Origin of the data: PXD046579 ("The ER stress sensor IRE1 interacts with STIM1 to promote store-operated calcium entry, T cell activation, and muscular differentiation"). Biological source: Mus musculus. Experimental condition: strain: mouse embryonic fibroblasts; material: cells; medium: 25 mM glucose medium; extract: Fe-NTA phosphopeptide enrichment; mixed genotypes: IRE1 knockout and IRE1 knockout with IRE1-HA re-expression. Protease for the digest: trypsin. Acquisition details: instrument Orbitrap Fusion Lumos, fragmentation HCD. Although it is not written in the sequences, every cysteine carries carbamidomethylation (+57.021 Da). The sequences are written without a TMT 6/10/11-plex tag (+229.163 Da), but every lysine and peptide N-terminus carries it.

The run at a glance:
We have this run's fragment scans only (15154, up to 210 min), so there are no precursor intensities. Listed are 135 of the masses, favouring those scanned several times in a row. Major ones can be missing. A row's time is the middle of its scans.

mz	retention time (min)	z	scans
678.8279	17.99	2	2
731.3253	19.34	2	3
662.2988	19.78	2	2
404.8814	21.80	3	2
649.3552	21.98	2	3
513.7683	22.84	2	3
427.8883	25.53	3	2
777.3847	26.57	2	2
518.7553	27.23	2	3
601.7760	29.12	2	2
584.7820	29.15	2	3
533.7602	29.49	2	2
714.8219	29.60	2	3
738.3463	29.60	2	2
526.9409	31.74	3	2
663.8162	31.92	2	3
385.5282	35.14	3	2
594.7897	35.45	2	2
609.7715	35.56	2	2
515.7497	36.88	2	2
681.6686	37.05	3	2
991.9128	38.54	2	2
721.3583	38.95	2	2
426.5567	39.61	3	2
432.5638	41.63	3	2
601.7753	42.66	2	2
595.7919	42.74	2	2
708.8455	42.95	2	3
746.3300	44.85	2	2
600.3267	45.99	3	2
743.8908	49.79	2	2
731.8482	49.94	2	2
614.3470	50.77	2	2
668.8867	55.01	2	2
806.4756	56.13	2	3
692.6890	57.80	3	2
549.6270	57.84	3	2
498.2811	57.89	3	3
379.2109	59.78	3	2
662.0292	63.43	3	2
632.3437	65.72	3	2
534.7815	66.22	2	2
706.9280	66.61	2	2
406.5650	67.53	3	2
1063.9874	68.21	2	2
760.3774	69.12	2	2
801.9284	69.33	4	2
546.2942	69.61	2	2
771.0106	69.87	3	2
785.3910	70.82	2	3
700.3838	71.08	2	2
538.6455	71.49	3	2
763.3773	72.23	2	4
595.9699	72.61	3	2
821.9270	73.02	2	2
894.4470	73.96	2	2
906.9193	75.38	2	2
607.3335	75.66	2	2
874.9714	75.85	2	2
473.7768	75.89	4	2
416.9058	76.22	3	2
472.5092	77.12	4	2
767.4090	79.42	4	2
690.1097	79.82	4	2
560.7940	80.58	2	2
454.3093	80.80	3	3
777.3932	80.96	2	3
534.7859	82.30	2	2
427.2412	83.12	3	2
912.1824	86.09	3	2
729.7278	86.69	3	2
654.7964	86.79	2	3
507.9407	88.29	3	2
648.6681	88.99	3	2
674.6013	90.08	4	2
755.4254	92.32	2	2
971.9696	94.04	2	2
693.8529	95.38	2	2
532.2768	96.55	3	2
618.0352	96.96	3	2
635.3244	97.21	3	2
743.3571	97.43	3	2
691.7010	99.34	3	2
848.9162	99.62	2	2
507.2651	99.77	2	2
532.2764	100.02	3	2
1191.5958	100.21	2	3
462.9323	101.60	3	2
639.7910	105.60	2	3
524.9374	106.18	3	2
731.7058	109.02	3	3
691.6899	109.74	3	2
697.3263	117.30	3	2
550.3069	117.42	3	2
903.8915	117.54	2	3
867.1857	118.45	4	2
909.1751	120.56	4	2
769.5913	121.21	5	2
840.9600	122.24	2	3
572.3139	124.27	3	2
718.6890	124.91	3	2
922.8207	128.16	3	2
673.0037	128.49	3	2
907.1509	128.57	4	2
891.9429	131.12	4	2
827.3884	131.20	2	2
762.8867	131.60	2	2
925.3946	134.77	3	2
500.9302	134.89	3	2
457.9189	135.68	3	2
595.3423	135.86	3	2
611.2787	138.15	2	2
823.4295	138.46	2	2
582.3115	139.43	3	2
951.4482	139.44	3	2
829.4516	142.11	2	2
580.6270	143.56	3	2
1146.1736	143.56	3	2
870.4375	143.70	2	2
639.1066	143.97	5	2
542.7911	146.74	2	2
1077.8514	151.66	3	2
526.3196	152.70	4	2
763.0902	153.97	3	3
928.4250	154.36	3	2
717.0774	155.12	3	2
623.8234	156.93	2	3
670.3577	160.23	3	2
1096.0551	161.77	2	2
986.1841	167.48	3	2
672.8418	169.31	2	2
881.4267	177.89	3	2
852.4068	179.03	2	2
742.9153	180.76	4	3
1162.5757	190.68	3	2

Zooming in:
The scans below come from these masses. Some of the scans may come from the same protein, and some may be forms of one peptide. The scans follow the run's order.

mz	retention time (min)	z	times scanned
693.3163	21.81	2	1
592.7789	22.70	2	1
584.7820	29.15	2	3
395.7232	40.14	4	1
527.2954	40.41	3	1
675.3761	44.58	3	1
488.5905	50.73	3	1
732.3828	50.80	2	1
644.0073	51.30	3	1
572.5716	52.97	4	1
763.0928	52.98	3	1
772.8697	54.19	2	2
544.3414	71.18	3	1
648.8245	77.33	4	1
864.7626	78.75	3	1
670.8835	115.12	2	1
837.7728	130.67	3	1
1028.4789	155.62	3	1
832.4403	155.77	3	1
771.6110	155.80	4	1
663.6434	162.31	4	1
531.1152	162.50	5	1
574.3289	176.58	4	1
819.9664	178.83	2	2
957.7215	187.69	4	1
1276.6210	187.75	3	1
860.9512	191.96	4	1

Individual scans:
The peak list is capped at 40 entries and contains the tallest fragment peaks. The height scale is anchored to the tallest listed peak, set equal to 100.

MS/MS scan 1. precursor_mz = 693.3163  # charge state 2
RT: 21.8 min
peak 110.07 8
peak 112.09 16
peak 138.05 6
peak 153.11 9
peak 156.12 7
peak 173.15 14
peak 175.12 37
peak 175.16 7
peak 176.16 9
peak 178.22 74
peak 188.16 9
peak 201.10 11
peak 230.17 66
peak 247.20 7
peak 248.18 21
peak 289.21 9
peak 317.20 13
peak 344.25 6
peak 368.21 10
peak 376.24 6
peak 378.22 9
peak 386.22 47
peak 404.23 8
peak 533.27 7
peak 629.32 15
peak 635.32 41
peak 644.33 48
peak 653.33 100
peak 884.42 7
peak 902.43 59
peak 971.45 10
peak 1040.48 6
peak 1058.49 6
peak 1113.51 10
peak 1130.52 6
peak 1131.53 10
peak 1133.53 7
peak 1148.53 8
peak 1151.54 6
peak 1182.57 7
Annotated peaks: 175.12 -> y(1); 533.27 -> y(5); 902.43 -> y(9); 317.20 -> b(1); 884.42 -> y(9)-H2O; 971.45 -> y(10)-H3PO4; 386.22 -> b(2)-H3PO4; 289.21 -> a(1); 644.33 -> precursor-H3PO4++; 112.09 -> imm(R-NH3); 230.17 -> whole tag
Sequence: SS[+79.9663]PSGQGATER
Assignment confidence: highly likely
Also possible: nothing close

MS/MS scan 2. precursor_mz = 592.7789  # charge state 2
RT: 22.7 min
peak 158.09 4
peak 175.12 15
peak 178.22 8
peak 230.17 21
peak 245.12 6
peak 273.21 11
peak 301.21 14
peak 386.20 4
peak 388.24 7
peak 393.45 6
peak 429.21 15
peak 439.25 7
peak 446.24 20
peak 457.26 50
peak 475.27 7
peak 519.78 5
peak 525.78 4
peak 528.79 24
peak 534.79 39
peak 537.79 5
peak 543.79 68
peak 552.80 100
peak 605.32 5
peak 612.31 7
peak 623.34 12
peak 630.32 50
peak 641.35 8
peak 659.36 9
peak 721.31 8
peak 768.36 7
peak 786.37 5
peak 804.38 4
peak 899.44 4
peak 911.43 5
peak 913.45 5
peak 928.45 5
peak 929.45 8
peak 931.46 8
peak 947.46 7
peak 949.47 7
Annotated peaks: 175.12 -> y(1); 446.24 -> y(4); 630.32 -> y(6); 301.21 -> b(1); 388.24 -> b(2); 158.09 -> y(1)-NH3; 245.12 -> y(2)-NH3; 429.21 -> y(4)-NH3; 612.31 -> y(6)-H2O; 786.37 -> y(8)-H3PO4; 457.26 -> b(3)-H3PO4; 641.35 -> b(5)-H3PO4; 721.31 -> b(5)-H2O; 273.21 -> a(1); 543.79 -> precursor-H3PO4++; 230.17 -> whole tag
Sequence: ASS[+79.9663]PSPSSR
Assignment confidence: highly likely
Also possible: nothing close

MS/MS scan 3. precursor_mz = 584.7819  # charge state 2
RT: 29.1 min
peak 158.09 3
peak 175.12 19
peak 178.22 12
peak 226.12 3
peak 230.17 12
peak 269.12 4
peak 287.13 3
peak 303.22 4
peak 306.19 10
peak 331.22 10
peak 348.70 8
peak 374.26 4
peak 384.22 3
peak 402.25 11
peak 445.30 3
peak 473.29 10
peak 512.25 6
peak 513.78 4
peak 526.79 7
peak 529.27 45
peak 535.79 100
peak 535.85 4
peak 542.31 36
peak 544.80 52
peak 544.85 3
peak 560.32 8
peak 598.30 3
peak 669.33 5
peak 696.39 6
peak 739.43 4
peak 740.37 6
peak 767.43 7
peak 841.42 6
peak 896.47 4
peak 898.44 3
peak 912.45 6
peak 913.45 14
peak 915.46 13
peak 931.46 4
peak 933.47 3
Annotated peaks: 175.12 -> y(1); 529.27 -> y(5); 331.22 -> b(1); 402.25 -> b(2); 473.29 -> b(3); 158.09 -> y(1)-NH3; 287.13 -> y(2)-NH3; 512.25 -> y(5)-NH3; 598.30 -> y(6)-H3PO4; 669.33 -> y(7)-H3PO4; 740.37 -> y(8)-H3PO4; 542.31 -> b(4)-H3PO4; 696.39 -> b(6)-H3PO4; 767.43 -> b(7)-H3PO4; 896.47 -> b(8)-H3PO4; 303.22 -> a(1); 374.26 -> a(2); 445.30 -> a(3); 535.79 -> precursor-H3PO4++; 226.12 -> internal PGA; 230.17 -> whole tag
Sequence: TAAS[+79.9663]PGAER
Assignment confidence: almost certain
Also possible: nothing close

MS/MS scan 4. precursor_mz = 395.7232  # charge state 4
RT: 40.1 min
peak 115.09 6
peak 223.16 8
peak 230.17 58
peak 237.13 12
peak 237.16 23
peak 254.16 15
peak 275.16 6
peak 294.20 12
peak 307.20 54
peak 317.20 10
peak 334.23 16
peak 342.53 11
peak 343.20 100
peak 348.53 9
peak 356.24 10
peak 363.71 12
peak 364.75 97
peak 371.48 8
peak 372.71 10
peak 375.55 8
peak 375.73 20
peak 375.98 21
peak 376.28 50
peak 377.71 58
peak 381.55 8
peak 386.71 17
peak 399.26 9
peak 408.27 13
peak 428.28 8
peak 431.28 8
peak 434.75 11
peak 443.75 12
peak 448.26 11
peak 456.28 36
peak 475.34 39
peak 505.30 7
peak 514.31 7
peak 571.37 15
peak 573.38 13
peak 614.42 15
Annotated peaks: 376.28 -> y(1); 475.34 -> y(2); 364.75 -> y(4)++; 317.20 -> b(1); 237.16 -> b(2)++; 343.20 -> b(4)++; 614.42 -> y(3)-NH3; 356.24 -> y(4)-NH3++; 399.26 -> y(5)-H3PO4++; 505.30 -> y(7)-H3PO4++; 456.28 -> b(2)-NH3; 377.71 -> b(5)-H3PO4++; 254.16 -> internal RP; 230.17 -> whole tag
Sequence: SRPDS[+79.9663]PRVK
Assignment confidence: almost certain
Also possible: nothing close

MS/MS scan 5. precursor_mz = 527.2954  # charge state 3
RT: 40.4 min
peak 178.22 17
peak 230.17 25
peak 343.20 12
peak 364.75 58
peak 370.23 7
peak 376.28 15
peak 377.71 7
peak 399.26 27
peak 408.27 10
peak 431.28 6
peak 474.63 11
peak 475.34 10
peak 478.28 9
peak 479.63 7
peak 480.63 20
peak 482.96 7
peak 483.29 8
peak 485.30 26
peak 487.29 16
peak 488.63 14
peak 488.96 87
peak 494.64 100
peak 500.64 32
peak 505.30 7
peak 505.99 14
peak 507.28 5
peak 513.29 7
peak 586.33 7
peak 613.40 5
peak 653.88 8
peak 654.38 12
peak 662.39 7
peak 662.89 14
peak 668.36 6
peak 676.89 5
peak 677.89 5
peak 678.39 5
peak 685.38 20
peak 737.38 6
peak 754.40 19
The same neutral mass as scan 4, at another charge and at about the same time. Shared peaks include that scan's b(4)++, y(1), y(2) and y(4)++.
Annotated peaks: 376.28 -> y(1); 475.34 -> y(2); 364.75 -> y(4)++; 685.38 -> b(4); 343.20 -> b(4)++; 399.26 -> y(5)-H3PO4++; 505.30 -> y(7)-H3PO4++; 668.36 -> b(4)-NH3; 754.40 -> b(5)-H3PO4; 377.71 -> b(5)-H3PO4++; 494.64 -> precursor-H3PO4+++; 230.17 -> whole tag
Sequence: SRPDS[+79.9663]PRVK
Assignment confidence: almost certain
Also possible: nothing close

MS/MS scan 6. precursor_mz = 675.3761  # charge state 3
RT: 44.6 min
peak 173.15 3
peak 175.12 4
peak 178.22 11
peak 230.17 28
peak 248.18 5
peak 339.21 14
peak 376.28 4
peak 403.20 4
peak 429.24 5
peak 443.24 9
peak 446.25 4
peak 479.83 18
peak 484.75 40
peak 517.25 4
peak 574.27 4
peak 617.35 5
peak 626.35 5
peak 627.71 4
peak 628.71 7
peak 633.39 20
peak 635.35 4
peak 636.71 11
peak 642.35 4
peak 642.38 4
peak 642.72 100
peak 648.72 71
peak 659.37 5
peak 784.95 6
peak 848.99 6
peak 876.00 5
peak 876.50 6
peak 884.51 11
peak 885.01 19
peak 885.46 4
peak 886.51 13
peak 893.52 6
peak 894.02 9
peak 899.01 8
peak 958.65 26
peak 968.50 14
Annotated peaks: 376.28 -> y(1); 958.65 -> y(4); 479.83 -> y(4)++; 446.25 -> b(2); 659.37 -> b(4); 885.46 -> b(6); 443.24 -> b(6)++; 642.35 -> b(4)-NH3; 968.50 -> b(7)-H3PO4; 484.75 -> b(7)-H3PO4++; 642.72 -> precursor-H3PO4+++; 230.17 -> whole tag
Sequence: SEGRPET[+79.9663]PKQK
Assignment confidence: almost certain
Also possible: nothing close

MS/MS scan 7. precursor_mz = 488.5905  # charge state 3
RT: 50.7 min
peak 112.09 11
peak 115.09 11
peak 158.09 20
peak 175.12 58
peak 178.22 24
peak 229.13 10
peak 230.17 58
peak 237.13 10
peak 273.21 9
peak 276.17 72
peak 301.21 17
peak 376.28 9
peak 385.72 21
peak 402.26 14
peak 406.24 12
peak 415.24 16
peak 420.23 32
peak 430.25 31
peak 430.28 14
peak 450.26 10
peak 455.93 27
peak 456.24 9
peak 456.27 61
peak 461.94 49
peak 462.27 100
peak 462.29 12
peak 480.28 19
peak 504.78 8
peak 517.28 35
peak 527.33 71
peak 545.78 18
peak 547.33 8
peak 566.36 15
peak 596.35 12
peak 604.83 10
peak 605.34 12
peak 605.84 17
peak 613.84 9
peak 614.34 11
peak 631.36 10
Annotated peaks: 175.12 -> y(1); 430.28 -> y(4); 527.33 -> y(5); 301.21 -> b(1); 430.25 -> b(2); 517.28 -> b(3); 614.34 -> b(4); 385.72 -> b(5)++; 158.09 -> y(1)-NH3; 229.13 -> y(2)-NH3; 596.35 -> y(6)-H3PO4; 420.23 -> b(6)-H3PO4++; 273.21 -> a(1); 402.26 -> a(2); 455.93 -> precursor-H3PO4+++; 112.09 -> imm(R-NH3); 230.17 -> whole tag
Sequence: AESPRS[+79.9663]PALAR
Assignment confidence: almost certain
Also possible: nothing close

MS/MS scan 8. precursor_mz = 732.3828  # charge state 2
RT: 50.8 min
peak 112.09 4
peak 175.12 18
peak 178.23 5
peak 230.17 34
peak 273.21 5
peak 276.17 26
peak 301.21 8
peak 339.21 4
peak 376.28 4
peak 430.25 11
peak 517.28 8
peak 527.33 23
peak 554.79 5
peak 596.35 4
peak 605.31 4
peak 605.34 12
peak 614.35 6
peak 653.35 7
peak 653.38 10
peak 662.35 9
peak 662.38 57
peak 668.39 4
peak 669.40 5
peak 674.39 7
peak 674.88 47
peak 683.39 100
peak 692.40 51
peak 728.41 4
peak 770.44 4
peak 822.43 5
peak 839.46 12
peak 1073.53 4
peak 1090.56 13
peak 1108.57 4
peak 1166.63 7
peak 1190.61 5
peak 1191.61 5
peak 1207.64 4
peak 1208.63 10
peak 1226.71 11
Same neutral mass as scan 7, in a different charge state and at about the same time. The peaks in common include scan 7's b(1), b(2), b(3), y(1) and y(5).
Annotated peaks: 175.12 -> y(1); 527.33 -> y(5); 301.21 -> b(1); 430.25 -> b(2); 517.28 -> b(3); 770.44 -> b(5); 596.35 -> y(6)-H3PO4; 839.46 -> b(6)-H3PO4; 273.21 -> a(1); 683.39 -> precursor-H3PO4++; 112.09 -> imm(R-NH3); 230.17 -> whole tag
Sequence: AESPRS[+79.9663]PALAR
Assignment confidence: almost certain
Also possible: nothing close

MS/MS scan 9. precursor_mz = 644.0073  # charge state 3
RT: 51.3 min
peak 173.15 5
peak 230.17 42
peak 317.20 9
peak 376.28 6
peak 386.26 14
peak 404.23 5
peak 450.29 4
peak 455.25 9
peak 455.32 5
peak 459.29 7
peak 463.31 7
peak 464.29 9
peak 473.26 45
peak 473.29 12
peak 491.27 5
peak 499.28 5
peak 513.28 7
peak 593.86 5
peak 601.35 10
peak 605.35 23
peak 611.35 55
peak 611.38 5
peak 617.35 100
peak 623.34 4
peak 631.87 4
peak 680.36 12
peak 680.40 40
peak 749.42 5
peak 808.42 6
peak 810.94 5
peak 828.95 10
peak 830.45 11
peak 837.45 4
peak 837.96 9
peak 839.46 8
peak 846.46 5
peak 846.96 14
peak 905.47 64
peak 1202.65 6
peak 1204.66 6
Annotated peaks: 376.28 -> y(1); 463.31 -> y(2); 623.34 -> y(3); 680.36 -> y(4); 808.42 -> y(5); 905.47 -> y(6); 631.87 -> y(7)++; 680.40 -> y(8)++; 317.20 -> b(1); 404.23 -> b(2); 513.28 -> b(5)++; 473.26 -> b(3)-H3PO4; 464.29 -> b(5)-H3PO4++; 611.35 -> precursor-H3PO4+++; 455.32 -> internal PK; 230.17 -> whole tag
Sequence: SSS[+79.9663]PKPQGCSK
Assignment confidence: almost certain
Also possible: nothing close

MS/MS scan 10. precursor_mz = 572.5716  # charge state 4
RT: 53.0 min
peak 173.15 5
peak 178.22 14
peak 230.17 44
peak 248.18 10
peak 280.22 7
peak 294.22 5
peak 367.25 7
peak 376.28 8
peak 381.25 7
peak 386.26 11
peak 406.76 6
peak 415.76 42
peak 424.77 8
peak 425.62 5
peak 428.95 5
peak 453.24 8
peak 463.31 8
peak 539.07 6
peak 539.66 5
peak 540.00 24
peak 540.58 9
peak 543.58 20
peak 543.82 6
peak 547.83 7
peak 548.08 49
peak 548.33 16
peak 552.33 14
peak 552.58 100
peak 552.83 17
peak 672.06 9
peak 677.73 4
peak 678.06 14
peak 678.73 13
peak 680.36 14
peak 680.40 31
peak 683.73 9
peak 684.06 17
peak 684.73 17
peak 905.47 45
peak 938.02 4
Against scan 9, this peptide measures about 357.26 Da heavier. Shared peaks include scan 9's y(1), y(2), y(4), y(6) and y(8)++.
Annotated peaks: 376.28 -> y(1); 463.31 -> y(2); 680.36 -> y(4); 905.47 -> y(6); 453.24 -> y(6)++; 680.40 -> y(8)++; 294.22 -> b(1)++; 381.25 -> b(3)++; 415.76 -> b(4)-H3PO4++; 548.08 -> precursor-H3PO4++++; 230.17 -> whole tag; 548.33 -> precursor-H3PO4++++ isotope
Sequence: KSSS[+79.9663]PKPQGCSK
Assignment confidence: highly likely
Also possible: nothing close

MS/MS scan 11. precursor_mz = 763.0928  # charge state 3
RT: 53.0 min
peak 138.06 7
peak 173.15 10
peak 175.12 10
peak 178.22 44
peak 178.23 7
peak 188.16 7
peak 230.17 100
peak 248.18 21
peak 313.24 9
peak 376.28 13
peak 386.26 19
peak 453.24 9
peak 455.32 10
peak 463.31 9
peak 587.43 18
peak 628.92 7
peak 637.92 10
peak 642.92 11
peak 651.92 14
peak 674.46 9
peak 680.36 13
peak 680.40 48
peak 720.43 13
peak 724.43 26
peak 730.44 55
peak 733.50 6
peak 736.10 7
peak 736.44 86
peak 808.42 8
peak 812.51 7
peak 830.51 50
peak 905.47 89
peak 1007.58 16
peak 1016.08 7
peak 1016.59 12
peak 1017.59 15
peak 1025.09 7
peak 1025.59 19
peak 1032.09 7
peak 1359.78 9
The same neutral mass as scan 10, in a different charge state and at about the same time. The peaks in common include scan 10's y(1), y(2), y(4), y(6), y(6)++ and y(8)++.
Annotated peaks: 376.28 -> y(1); 463.31 -> y(2); 680.36 -> y(4); 808.42 -> y(5); 905.47 -> y(6); 453.24 -> y(6)++; 1359.78 -> y(8); 680.40 -> y(8)++; 587.43 -> b(1); 674.46 -> b(2); 830.51 -> b(4)-H3PO4; 642.92 -> b(6)-H3PO4++; 733.50 -> a(3); 730.44 -> precursor-H3PO4+++; 455.32 -> internal PK; 230.17 -> whole tag
Sequence: KSSS[+79.9663]PKPQGCSK
Assignment confidence: highly likely
Also possible: nothing close

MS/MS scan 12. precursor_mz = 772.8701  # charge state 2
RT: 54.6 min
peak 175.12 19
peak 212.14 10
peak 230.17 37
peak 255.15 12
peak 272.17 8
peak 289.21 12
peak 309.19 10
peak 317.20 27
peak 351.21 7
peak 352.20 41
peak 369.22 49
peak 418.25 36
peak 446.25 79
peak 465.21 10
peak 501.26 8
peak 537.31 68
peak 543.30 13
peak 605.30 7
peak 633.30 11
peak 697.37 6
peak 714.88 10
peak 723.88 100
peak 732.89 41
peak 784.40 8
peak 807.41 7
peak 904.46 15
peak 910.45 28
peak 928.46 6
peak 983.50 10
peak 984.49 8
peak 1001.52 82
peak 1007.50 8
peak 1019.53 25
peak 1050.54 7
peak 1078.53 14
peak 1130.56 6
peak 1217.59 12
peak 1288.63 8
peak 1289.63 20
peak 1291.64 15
Annotated peaks: 175.12 -> y(1); 272.17 -> y(2); 369.22 -> y(3); 537.31 -> y(5); 317.20 -> b(1); 446.25 -> b(2); 543.30 -> b(3); 697.37 -> b(5); 784.40 -> b(6); 255.15 -> y(2)-NH3; 351.21 -> y(3)-H2O; 352.20 -> y(3)-NH3; 807.41 -> y(9)-H3PO4; 904.46 -> y(10)-H3PO4; 1001.52 -> y(11)-H3PO4; 501.26 -> y(11)-H3PO4++; 1130.56 -> y(12)-H3PO4; 910.45 -> b(8)-H3PO4; 1007.50 -> b(9)-H3PO4; 1078.53 -> b(10)-H3PO4; 289.21 -> a(1); 418.25 -> a(2); 723.88 -> precursor-H3PO4++; 230.17 -> whole tag
Sequence: SEPPGSGS[+79.9663]PAPPR
Assignment confidence: almost certain
Also possible: nothing close

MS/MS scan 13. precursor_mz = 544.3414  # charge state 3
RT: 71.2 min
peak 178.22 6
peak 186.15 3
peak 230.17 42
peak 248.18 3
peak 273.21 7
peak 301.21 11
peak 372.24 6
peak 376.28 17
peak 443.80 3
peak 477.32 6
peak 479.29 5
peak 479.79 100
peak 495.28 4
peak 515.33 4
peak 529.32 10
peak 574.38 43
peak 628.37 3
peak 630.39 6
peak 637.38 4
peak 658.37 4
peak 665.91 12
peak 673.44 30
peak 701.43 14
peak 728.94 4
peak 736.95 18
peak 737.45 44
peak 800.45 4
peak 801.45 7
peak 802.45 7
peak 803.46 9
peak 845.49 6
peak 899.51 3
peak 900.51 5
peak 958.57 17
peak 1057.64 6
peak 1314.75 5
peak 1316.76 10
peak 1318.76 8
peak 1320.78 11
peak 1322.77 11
Annotated peaks: 376.28 -> y(1); 477.32 -> y(2); 574.38 -> y(3); 673.44 -> y(4); 845.49 -> y(6); 630.39 -> y(8)++; 665.91 -> y(9)++; 301.21 -> b(1); 372.24 -> b(2); 958.57 -> b(6); 479.79 -> b(6)++; 1057.64 -> b(7); 529.32 -> b(7)++; 628.37 -> b(9)++; 273.21 -> a(1); 230.17 -> whole tag
Sequence: AAGKGDVPTK
Assignment confidence: almost certain
Also possible: nothing close

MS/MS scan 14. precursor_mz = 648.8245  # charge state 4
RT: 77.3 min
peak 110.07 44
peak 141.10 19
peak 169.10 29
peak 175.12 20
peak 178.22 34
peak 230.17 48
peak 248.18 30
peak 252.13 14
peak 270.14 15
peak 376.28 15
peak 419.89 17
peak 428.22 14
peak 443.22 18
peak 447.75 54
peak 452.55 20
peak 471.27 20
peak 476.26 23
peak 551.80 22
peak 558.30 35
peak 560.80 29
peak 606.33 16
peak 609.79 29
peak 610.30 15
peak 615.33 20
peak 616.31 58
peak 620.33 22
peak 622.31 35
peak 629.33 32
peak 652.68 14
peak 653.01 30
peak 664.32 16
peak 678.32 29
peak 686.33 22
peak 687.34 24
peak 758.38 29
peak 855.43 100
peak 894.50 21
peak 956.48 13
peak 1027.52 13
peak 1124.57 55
Annotated peaks: 175.12 -> y(1); 471.27 -> y(4); 558.30 -> y(5); 687.34 -> y(6); 758.38 -> y(7); 855.43 -> y(8); 428.22 -> y(8)++; 956.48 -> y(9); 1027.52 -> y(10); 1124.57 -> y(11); 609.79 -> b(9)++; 678.32 -> b(10)++; 452.55 -> b(10)+++; 894.50 -> b(7)-H3PO4; 447.75 -> b(7)-H3PO4++; 560.80 -> b(9)-H3PO4++; 629.33 -> b(10)-H3PO4++; 141.10 -> internal PA-CO; 169.10 -> internal PA; 252.13 -> internal PAT-H2O; 270.14 -> internal PAT; 110.07 -> imm(H); 230.17 -> whole tag
Sequence: RPASPSS[+79.9663]PEHLPATPAESPAQR
Assignment confidence: about even
Also possible: RPAS[+79.9663]PSSPEHLPATPAESPAQR (about even); RPASPS[+79.9663]SPEHLPATPAESPAQR (less likely)
Positional isomers that this scan does not fully resolve.

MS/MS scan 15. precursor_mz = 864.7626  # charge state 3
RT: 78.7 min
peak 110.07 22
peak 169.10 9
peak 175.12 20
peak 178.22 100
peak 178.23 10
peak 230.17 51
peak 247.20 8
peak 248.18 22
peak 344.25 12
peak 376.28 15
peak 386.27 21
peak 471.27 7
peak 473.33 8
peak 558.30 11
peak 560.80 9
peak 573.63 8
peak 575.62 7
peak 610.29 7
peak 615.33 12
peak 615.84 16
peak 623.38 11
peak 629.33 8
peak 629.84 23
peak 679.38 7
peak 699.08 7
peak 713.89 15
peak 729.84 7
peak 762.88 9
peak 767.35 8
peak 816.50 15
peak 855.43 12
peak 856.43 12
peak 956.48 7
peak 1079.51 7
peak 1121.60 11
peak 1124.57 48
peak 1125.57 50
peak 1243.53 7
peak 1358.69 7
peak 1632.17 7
Annotated peaks: 175.12 -> y(1); 471.27 -> y(4); 558.30 -> y(5); 855.43 -> y(8); 956.48 -> y(9); 1124.57 -> y(11); 386.27 -> b(1); 623.38 -> b(4)-H3PO4; 560.80 -> b(9)-H3PO4++; 629.33 -> b(10)-H3PO4++; 110.07 -> imm(H); 230.17 -> whole tag; 856.43 -> y(8) isotope; 1125.57 -> y(11) isotope
Sequence: RPAS[+79.9663]PSSPEHLPATPAESPAQR
Assignment confidence: more likely than not
Also possible: RPASPSS[+79.9663]PEHLPATPAESPAQR (less likely); RPASPS[+79.9663]SPEHLPATPAESPAQR (less likely)
Positional isomers that this scan does not fully resolve.

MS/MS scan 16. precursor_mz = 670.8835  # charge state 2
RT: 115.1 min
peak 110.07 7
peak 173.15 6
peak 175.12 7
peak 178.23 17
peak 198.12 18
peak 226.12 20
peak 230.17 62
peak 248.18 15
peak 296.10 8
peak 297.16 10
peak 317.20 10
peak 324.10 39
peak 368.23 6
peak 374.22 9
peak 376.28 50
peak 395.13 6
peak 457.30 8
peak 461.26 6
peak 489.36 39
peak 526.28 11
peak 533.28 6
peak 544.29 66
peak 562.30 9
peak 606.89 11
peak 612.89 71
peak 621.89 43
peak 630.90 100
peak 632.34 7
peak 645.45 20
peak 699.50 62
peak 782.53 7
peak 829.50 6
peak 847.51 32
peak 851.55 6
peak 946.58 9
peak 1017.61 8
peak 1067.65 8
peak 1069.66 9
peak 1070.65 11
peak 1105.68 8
Annotated peaks: 376.28 -> y(1); 489.36 -> y(2); 699.50 -> y(4); 317.20 -> b(1); 374.22 -> b(2); 461.26 -> b(3); 782.53 -> y(5)-H3PO4; 544.29 -> b(4)-H3PO4; 621.89 -> precursor-H3PO4++; 230.17 -> whole tag
Sequence: SGST[+79.9663]PILK
Assignment confidence: almost certain
Also possible: nothing close

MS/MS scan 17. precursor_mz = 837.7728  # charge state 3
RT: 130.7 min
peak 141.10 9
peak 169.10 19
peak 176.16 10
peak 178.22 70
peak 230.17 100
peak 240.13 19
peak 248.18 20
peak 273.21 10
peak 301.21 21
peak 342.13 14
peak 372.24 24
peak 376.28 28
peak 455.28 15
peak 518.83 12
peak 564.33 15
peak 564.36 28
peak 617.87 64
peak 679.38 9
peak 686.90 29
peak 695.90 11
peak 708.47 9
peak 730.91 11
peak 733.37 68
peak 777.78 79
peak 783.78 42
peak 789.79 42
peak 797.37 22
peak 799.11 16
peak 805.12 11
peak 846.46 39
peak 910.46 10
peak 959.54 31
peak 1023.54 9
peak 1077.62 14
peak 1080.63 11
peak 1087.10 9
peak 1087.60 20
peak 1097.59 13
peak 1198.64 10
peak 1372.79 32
Annotated peaks: 376.28 -> y(1); 564.36 -> y(3); 679.38 -> y(4); 518.83 -> y(5)++; 617.87 -> y(7)++; 301.21 -> b(1); 372.24 -> b(2); 797.37 -> b(5); 910.46 -> b(6); 1023.54 -> b(7); 695.90 -> y(9)-H3PO4++; 455.28 -> b(3)-CH4SO; 733.37 -> b(5)-CH4SO; 846.46 -> b(6)-CH4SO; 959.54 -> b(7)-CH4SO; 273.21 -> a(1); 805.12 -> precursor-H3PO4+++; 230.17 -> whole tag
Sequence: AAM[+15.9949]YDIISS[+79.9663]PTKDSTK
Assignment confidence: more likely than not
Also possible: AAM[+15.9949]YDIIS[+79.9663]SPTKDSTK (less likely)
Positional isomers that this scan does not fully resolve.

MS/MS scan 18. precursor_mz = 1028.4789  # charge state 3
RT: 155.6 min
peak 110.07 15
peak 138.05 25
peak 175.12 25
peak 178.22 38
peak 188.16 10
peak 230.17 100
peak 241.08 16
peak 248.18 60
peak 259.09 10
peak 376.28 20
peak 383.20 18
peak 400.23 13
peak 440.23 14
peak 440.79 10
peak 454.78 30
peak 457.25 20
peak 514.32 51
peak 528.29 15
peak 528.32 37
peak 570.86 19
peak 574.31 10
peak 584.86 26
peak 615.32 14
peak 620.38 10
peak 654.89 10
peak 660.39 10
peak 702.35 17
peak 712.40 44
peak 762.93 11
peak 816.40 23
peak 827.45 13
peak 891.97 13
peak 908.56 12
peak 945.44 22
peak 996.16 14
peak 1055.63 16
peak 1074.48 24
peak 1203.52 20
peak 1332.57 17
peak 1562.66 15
Annotated peaks: 175.12 -> y(1); 400.23 -> y(4); 457.25 -> y(5); 528.29 -> y(6); 615.32 -> y(7); 702.35 -> y(8); 816.40 -> y(9); 945.44 -> y(10); 1074.48 -> y(11); 1203.52 -> y(12); 1332.57 -> y(13); 1562.66 -> y(15); 908.56 -> b(4); 454.78 -> b(4)++; 1055.63 -> b(5); 528.32 -> b(5)++; 584.86 -> b(6)++; 620.38 -> b(7)++; 383.20 -> y(4)-NH3; 440.23 -> y(5)-NH3; 654.89 -> b(8)-H3PO4++; 712.40 -> b(9)-H3PO4++; 762.93 -> b(10)-H3PO4++; 827.45 -> b(11)-H3PO4++; 891.97 -> b(12)-H3PO4++; 241.08 -> internal EE-H2O; 259.09 -> internal EE; 230.17 -> whole tag
Sequence: SKFSFLAS[+79.9663]DTEEEEENSSAGPGAR
Assignment confidence: almost certain
Also possible: nothing close

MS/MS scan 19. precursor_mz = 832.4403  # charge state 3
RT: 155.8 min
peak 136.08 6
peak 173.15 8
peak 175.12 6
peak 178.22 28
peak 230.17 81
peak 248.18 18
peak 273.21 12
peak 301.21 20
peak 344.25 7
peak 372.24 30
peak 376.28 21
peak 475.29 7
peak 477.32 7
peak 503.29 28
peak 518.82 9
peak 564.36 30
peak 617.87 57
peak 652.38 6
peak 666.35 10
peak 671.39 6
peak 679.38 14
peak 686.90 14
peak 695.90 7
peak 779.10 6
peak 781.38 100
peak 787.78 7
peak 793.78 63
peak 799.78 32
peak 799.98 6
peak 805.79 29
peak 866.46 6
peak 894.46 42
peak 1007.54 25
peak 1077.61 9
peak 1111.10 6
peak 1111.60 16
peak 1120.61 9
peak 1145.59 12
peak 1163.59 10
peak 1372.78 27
Annotated peaks: 376.28 -> y(1); 477.32 -> y(2); 564.36 -> y(3); 679.38 -> y(4); 518.82 -> y(5)++; 617.87 -> y(7)++; 301.21 -> b(1); 372.24 -> b(2); 503.29 -> b(3); 666.35 -> b(4); 781.38 -> b(5); 894.46 -> b(6); 1007.54 -> b(7); 652.38 -> y(8)-H3PO4++; 695.90 -> y(9)-H3PO4++; 1163.59 -> b(9)-H3PO4; 273.21 -> a(1); 344.25 -> a(2); 475.29 -> a(3); 866.46 -> a(6); 799.78 -> precursor-H3PO4+++; 671.39 -> internal PTKD; 136.08 -> imm(Y); 230.17 -> whole tag
Sequence: AAMYDIISS[+79.9663]PTKDSTK
Assignment confidence: almost certain
Also possible: nothing close

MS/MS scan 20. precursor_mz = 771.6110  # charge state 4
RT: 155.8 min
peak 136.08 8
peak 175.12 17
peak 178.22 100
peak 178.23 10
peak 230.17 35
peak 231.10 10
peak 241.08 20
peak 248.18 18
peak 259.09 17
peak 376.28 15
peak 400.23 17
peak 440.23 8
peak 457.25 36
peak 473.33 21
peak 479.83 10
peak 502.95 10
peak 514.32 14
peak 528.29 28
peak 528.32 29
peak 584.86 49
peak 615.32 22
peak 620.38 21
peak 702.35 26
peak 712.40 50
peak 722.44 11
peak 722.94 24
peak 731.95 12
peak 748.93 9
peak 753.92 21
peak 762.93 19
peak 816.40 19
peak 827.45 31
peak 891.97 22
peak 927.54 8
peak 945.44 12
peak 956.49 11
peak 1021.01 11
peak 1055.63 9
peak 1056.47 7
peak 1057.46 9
Same neutral mass as scan 18, in a different charge state and at about the same time. Recurring here: scan 18's y(1), y(4), y(5), y(6), y(7), y(8), y(9) and y(10).
Annotated peaks: 175.12 -> y(1); 400.23 -> y(4); 457.25 -> y(5); 528.29 -> y(6); 615.32 -> y(7); 702.35 -> y(8); 816.40 -> y(9); 945.44 -> y(10); 1055.63 -> b(5); 528.32 -> b(5)++; 584.86 -> b(6)++; 620.38 -> b(7)++; 440.23 -> y(5)-NH3; 1056.47 -> y(11)-H2O; 1057.46 -> y(11)-NH3; 712.40 -> b(9)-H3PO4++; 762.93 -> b(10)-H3PO4++; 827.45 -> b(11)-H3PO4++; 891.97 -> b(12)-H3PO4++; 956.49 -> b(13)-H3PO4++; 1021.01 -> b(14)-H3PO4++; 231.10 -> internal TE; 241.08 -> internal EE-H2O; 259.09 -> internal EE; 230.17 -> whole tag
Sequence: SKFSFLAS[+79.9663]DTEEEEENSSAGPGAR
Assignment confidence: more likely than not
Also possible: SKFSFLASDT[+79.9663]EEEEENSSAGPGAR (less likely)
Positional isomers that this scan does not fully resolve.

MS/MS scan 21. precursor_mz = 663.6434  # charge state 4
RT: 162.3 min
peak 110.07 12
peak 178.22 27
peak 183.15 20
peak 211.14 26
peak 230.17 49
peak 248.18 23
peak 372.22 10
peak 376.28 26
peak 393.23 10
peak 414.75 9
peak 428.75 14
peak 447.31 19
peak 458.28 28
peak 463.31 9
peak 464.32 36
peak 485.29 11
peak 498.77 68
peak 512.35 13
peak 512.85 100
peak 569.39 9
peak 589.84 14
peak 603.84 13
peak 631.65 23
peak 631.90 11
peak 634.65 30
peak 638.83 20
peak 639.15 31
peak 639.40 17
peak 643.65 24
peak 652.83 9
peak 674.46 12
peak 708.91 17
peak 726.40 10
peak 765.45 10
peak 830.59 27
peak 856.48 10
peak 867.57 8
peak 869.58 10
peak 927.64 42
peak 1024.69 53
Annotated peaks: 376.28 -> y(1); 830.59 -> y(3); 927.64 -> y(4); 464.32 -> y(4)++; 1024.69 -> y(5); 512.85 -> y(5)++; 569.39 -> y(6)++; 674.46 -> y(8)++; 458.28 -> b(2); 372.22 -> b(4)++; 652.83 -> b(9)++; 726.40 -> b(4)-NH3; 498.77 -> b(7)-H3PO4++; 603.84 -> b(9)-H3PO4++; 708.91 -> b(11)-H3PO4++; 765.45 -> b(12)-H3PO4++; 639.15 -> precursor-H3PO4++++; 183.15 -> internal PI-CO; 211.14 -> internal PI; 230.17 -> whole tag; 639.40 -> precursor-H3PO4++++ isotope
Sequence: LDERPSS[+79.9663]PIPLLPPPKK
Assignment confidence: highly likely
Also possible: LDERPS[+79.9663]SPIPLLPPPKK (less likely)
Positional isomers that this scan does not fully resolve.

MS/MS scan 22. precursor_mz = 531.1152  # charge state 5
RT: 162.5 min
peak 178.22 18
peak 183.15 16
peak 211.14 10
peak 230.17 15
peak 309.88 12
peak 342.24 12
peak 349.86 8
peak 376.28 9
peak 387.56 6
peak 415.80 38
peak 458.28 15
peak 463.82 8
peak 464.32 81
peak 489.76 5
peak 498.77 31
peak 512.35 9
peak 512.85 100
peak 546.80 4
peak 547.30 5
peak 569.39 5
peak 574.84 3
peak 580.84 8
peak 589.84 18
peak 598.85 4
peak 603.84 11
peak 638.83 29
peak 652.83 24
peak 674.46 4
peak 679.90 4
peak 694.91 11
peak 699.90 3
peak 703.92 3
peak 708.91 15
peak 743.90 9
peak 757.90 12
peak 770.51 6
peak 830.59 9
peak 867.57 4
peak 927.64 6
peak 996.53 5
The same neutral mass as scan 21, in a different charge state and at about the same time. Recurring here: that scan's b(9)++, y(1), y(3), y(4), y(4)++, y(5)++, y(6)++ and y(8)++.
Annotated peaks: 376.28 -> y(1); 830.59 -> y(3); 415.80 -> y(3)++; 927.64 -> y(4); 464.32 -> y(4)++; 309.88 -> y(4)+++; 512.85 -> y(5)++; 342.24 -> y(5)+++; 569.39 -> y(6)++; 674.46 -> y(8)++; 458.28 -> b(2); 652.83 -> b(9)++; 757.90 -> b(11)++; 996.53 -> b(7)-H3PO4; 498.77 -> b(7)-H3PO4++; 547.30 -> b(8)-H3PO4++; 603.84 -> b(9)-H3PO4++; 708.91 -> b(11)-H3PO4++; 183.15 -> internal PI-CO; 211.14 -> internal PI; 230.17 -> whole tag
Sequence: LDERPSS[+79.9663]PIPLLPPPKK
Assignment confidence: highly likely
Also possible: LDERPS[+79.9663]SPIPLLPPPKK (less likely)
Positional isomers that this scan does not fully resolve.

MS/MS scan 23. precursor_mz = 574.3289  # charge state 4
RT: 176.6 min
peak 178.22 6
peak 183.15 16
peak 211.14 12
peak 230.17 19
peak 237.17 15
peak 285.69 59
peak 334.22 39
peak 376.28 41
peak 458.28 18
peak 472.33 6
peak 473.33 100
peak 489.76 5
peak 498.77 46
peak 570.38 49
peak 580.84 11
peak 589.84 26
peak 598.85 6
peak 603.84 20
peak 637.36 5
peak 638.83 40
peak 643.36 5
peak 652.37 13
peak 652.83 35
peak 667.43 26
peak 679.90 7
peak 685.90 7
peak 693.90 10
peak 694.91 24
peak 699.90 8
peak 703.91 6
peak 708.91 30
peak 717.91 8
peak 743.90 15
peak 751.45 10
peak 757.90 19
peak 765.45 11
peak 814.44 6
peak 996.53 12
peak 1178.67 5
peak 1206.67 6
Relative to scan 22, this peptide measures about 357.25 Da lighter. Recurring here: scan 22's b(2), b(9)++, b(11)++ and y(1). Shifted by that mass, divided by the ion's charge: that scan's y(3) to 473.33 (y(2) here), y(3)++ to 237.17 (y(2)++ here), y(4) to 570.38 (y(3) here), y(4)++ to 285.69 (y(3)++ here), y(5)++ to 334.22 (y(4)++ here).
Annotated peaks: 376.28 -> y(1); 473.33 -> y(2); 237.17 -> y(2)++; 570.38 -> y(3); 285.69 -> y(3)++; 667.43 -> y(4); 334.22 -> y(4)++; 458.28 -> b(2); 652.83 -> b(9)++; 757.90 -> b(11)++; 814.44 -> b(12)++; 996.53 -> b(7)-H3PO4; 498.77 -> b(7)-H3PO4++; 1206.67 -> b(9)-H3PO4; 603.84 -> b(9)-H3PO4++; 652.37 -> b(10)-H3PO4++; 708.91 -> b(11)-H3PO4++; 765.45 -> b(12)-H3PO4++; 183.15 -> internal PI-CO; 211.14 -> internal PI; 230.17 -> whole tag
Sequence: LDERPSS[+79.9663]PIPLLPPPK
Assignment confidence: more likely than not
Also possible: LDERPS[+79.9663]SPIPLLPPPK (less likely)
Positional isomers that this scan does not fully resolve.

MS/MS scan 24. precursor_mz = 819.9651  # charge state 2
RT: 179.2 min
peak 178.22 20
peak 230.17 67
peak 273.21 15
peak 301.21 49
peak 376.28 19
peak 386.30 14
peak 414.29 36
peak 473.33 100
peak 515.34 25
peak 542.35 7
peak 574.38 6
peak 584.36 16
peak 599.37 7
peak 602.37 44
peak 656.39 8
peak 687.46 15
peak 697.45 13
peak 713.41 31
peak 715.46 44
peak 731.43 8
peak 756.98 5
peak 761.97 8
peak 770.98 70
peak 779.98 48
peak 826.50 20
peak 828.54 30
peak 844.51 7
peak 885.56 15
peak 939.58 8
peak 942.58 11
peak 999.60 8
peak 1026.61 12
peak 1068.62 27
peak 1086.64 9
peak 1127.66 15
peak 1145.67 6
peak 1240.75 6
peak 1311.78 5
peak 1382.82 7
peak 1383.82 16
Annotated peaks: 376.28 -> y(1); 473.33 -> y(2); 301.21 -> b(1); 414.29 -> b(2); 515.34 -> b(3); 602.37 -> b(4); 715.46 -> b(5); 828.54 -> b(6); 885.56 -> b(7); 942.58 -> b(8); 999.60 -> b(9); 542.35 -> y(3)-H3PO4; 599.37 -> y(4)-H3PO4; 656.39 -> y(5)-H3PO4; 713.41 -> y(6)-H3PO4; 826.50 -> y(7)-H3PO4; 939.58 -> y(8)-H3PO4; 1026.61 -> y(9)-H3PO4; 1127.66 -> y(10)-H3PO4; 1240.75 -> y(11)-H3PO4; 584.36 -> b(4)-H2O; 697.45 -> b(5)-H2O; 1068.62 -> b(10)-H3PO4; 273.21 -> a(1); 386.30 -> a(2); 574.38 -> a(4); 687.46 -> a(5); 770.98 -> precursor-H3PO4++; 230.17 -> whole tag
Sequence: AITSLLGGGS[+79.9663]PK
Assignment confidence: almost certain
Also possible: nothing close

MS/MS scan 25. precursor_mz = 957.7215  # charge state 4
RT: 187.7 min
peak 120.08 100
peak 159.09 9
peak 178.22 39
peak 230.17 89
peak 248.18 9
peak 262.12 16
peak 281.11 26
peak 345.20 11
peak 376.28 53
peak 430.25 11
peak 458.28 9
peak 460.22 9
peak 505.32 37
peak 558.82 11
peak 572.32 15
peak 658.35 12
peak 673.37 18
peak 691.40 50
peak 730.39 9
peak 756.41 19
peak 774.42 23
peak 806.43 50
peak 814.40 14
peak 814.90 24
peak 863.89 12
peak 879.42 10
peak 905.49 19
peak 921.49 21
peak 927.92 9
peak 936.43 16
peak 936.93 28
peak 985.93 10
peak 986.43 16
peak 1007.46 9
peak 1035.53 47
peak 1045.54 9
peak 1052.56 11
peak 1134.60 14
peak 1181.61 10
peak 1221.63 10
Annotated peaks: 376.28 -> y(1); 505.32 -> y(2); 691.40 -> y(3); 806.43 -> y(4); 905.49 -> y(5); 1052.56 -> y(6); 1181.61 -> y(7); 814.90 -> y(23)++++; 345.20 -> b(1); 458.28 -> b(2); 572.32 -> b(3); 673.37 -> b(4); 774.42 -> b(5); 921.49 -> b(6); 1035.53 -> b(7); 1134.60 -> b(8); 1221.63 -> b(9); 756.41 -> b(5)-H2O; 1045.54 -> b(15)-H3PO4++; 262.12 -> internal FN; 460.22 -> internal PSFQ; 120.08 -> imm(F); 159.09 -> imm(W); 230.17 -> whole tag
Sequence: DLNTTFNVSEES[+79.9663]PSKPSFQEFVDWEK
Assignment confidence: more likely than not
Also possible: DLNTTFNVSEESPS[+79.9663]KPSFQEFVDWEK (less likely); DLNTTFNVSEESPSKPS[+79.9663]FQEFVDWEK (less likely)
Positional isomers that this scan does not fully resolve.

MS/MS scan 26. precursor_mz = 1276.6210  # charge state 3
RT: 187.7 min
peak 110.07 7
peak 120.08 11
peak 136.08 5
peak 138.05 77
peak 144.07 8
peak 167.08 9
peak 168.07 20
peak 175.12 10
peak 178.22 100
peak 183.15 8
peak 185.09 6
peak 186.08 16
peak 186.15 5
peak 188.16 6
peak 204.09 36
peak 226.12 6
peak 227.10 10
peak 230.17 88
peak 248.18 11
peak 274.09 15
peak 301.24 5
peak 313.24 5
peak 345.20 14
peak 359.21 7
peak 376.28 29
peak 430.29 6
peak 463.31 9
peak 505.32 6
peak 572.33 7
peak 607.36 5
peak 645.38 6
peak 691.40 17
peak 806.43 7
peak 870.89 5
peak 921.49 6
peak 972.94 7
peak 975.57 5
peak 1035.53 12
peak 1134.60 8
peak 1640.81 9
Annotated peaks: 376.28 -> y(1); 505.32 -> y(2); 691.40 -> y(3); 806.43 -> y(4); 1640.81 -> y(11); 345.20 -> b(1); 572.33 -> b(3); 921.49 -> b(6); 1035.53 -> b(7); 1134.60 -> b(8); 430.29 -> a(2); 120.08 -> imm(F); 230.17 -> whole tag
Sequence: DLNTTFNVSEES[+79.9663]PSKPSFQEFVDWEK
Assignment confidence: about even
Also possible: DLNTTFNVS[+79.9663]EESPSKPSFQEFVDWEK (less likely); DLNTTFNVSEESPS[+79.9663]KPSFQEFVDWEK (less likely)
Positional isomers that this scan does not fully resolve.

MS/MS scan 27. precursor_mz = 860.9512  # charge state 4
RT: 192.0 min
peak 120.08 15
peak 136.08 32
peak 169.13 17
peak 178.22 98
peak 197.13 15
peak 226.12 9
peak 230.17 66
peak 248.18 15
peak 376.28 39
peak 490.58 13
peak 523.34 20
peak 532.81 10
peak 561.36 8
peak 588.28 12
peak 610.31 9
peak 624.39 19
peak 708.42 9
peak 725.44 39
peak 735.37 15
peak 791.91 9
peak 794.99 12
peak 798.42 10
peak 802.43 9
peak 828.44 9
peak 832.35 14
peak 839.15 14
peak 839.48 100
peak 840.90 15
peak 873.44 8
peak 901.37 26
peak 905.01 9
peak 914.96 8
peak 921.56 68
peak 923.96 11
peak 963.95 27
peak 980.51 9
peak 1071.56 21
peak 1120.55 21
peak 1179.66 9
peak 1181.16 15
Annotated peaks: 376.28 -> y(1); 523.34 -> y(2); 624.39 -> y(3); 725.44 -> y(4); 921.56 -> y(6); 588.28 -> b(3); 832.35 -> b(5); 840.90 -> b(10)++; 901.37 -> b(6)-H3PO4; 735.37 -> b(9)-H3PO4++; 791.91 -> b(10)-H3PO4++; 873.44 -> b(11)-H3PO4++; 923.96 -> b(12)-H3PO4++; 963.95 -> b(12)-H2O++; 980.51 -> b(13)-H3PO4++; 1120.55 -> b(15)-H2O++; 169.13 -> internal VP-CO; 197.13 -> internal VP; 120.08 -> imm(F); 136.08 -> imm(Y); 230.17 -> whole tag
Sequence: NEDEDS[+79.9663]PNKLYTLVTYVPVTTFK
Assignment confidence: almost certain
Also possible: nothing close

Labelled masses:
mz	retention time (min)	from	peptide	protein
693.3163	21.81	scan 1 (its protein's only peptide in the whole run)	SS[+79.9663]PSGQGATER	Znf507 (rests on one peptide)
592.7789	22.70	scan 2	ASS[+79.9663]PSPSSR	Kif18b
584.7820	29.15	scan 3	TAAS[+79.9663]PGAER	Gpatch8
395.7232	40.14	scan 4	SRPDS[+79.9663]PRVK	Nipbl
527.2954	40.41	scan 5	SRPDS[+79.9663]PRVK	Nipbl
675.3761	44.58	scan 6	SEGRPET[+79.9663]PKQK	Nipbl
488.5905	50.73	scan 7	AESPRS[+79.9663]PALAR	Kif18b
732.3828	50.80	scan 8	AESPRS[+79.9663]PALAR	Kif18b
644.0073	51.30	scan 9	SSS[+79.9663]PKPQGCSK	Gpatch8
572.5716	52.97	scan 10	KSSS[+79.9663]PKPQGCSK	Gpatch8
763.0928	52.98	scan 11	KSSS[+79.9663]PKPQGCSK	Gpatch8
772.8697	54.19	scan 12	SEPPGSGS[+79.9663]PAPPR	Gpatch8
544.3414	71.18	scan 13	AAGKGDVPTK	Rpl7a
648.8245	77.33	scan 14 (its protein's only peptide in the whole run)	RPASPSS[+79.9663]PEHLPATPAESPAQR (site uncertain)	Suds3 (rests on one peptide)
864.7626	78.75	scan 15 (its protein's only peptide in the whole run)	RPAS[+79.9663]PSSPEHLPATPAESPAQR (site uncertain)	Suds3 (rests on one peptide)
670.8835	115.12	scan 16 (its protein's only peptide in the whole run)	SGST[+79.9663]PILK	Niban2 (rests on one peptide)
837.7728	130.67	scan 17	AAM[+15.9949]YDIISS[+79.9663]PTKDSTK (site uncertain)	Nipbl
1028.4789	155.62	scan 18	SKFSFLAS[+79.9663]DTEEEEENSSAGPGAR	Setd1a
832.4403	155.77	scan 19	AAMYDIISS[+79.9663]PTKDSTK	Nipbl
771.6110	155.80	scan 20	SKFSFLAS[+79.9663]DTEEEEENSSAGPGAR (site uncertain)	Setd1a
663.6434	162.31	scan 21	LDERPSS[+79.9663]PIPLLPPPKK (site uncertain)	Setd1a
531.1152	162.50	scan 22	LDERPSS[+79.9663]PIPLLPPPKK (site uncertain)	Setd1a
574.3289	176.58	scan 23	LDERPSS[+79.9663]PIPLLPPPK (site uncertain)	Setd1a
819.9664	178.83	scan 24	AITSLLGGGS[+79.9663]PK	Nipbl
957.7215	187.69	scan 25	DLNTTFNVSEES[+79.9663]PSKPSFQEFVDWEK (site uncertain)	Kif18b
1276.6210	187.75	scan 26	DLNTTFNVSEES[+79.9663]PSKPSFQEFVDWEK (site uncertain)	Kif18b
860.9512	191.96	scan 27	NEDEDS[+79.9663]PNKLYTLVTYVPVTTFK	Rpl31

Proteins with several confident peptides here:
- Scans 2, 7, 8, 25 and 26: 3 peptides of Kinesin-like protein KIF18B (Kif18b, Q6PFD6). These scans cover residues 556-566, 675-683 and 714-739 of its 834 residues.
- Scans 3, 9, 10, 11 and 12: 4 peptides of G patch domain-containing protein 8 (Gpatch8, A2A6A1). These scans cover residues 436-456 and 728-740 of its 1505 residues.
- Scans 4, 5, 6, 17, 19 and 24: 4 peptides of Nipped-B-like protein (Nipbl, Q6KCD5). These scans cover residues 342-357, 718-728, 885-893 and 2643-2654 of its 2798 residues.
- Scans 18, 20, 21, 22 and 23: 3 peptides of Histone-lysine N-methyltransferase SETD1A (Setd1a, E9PYH6). These scans cover residues 514-537 and 1154-1170 of its 1716 residues.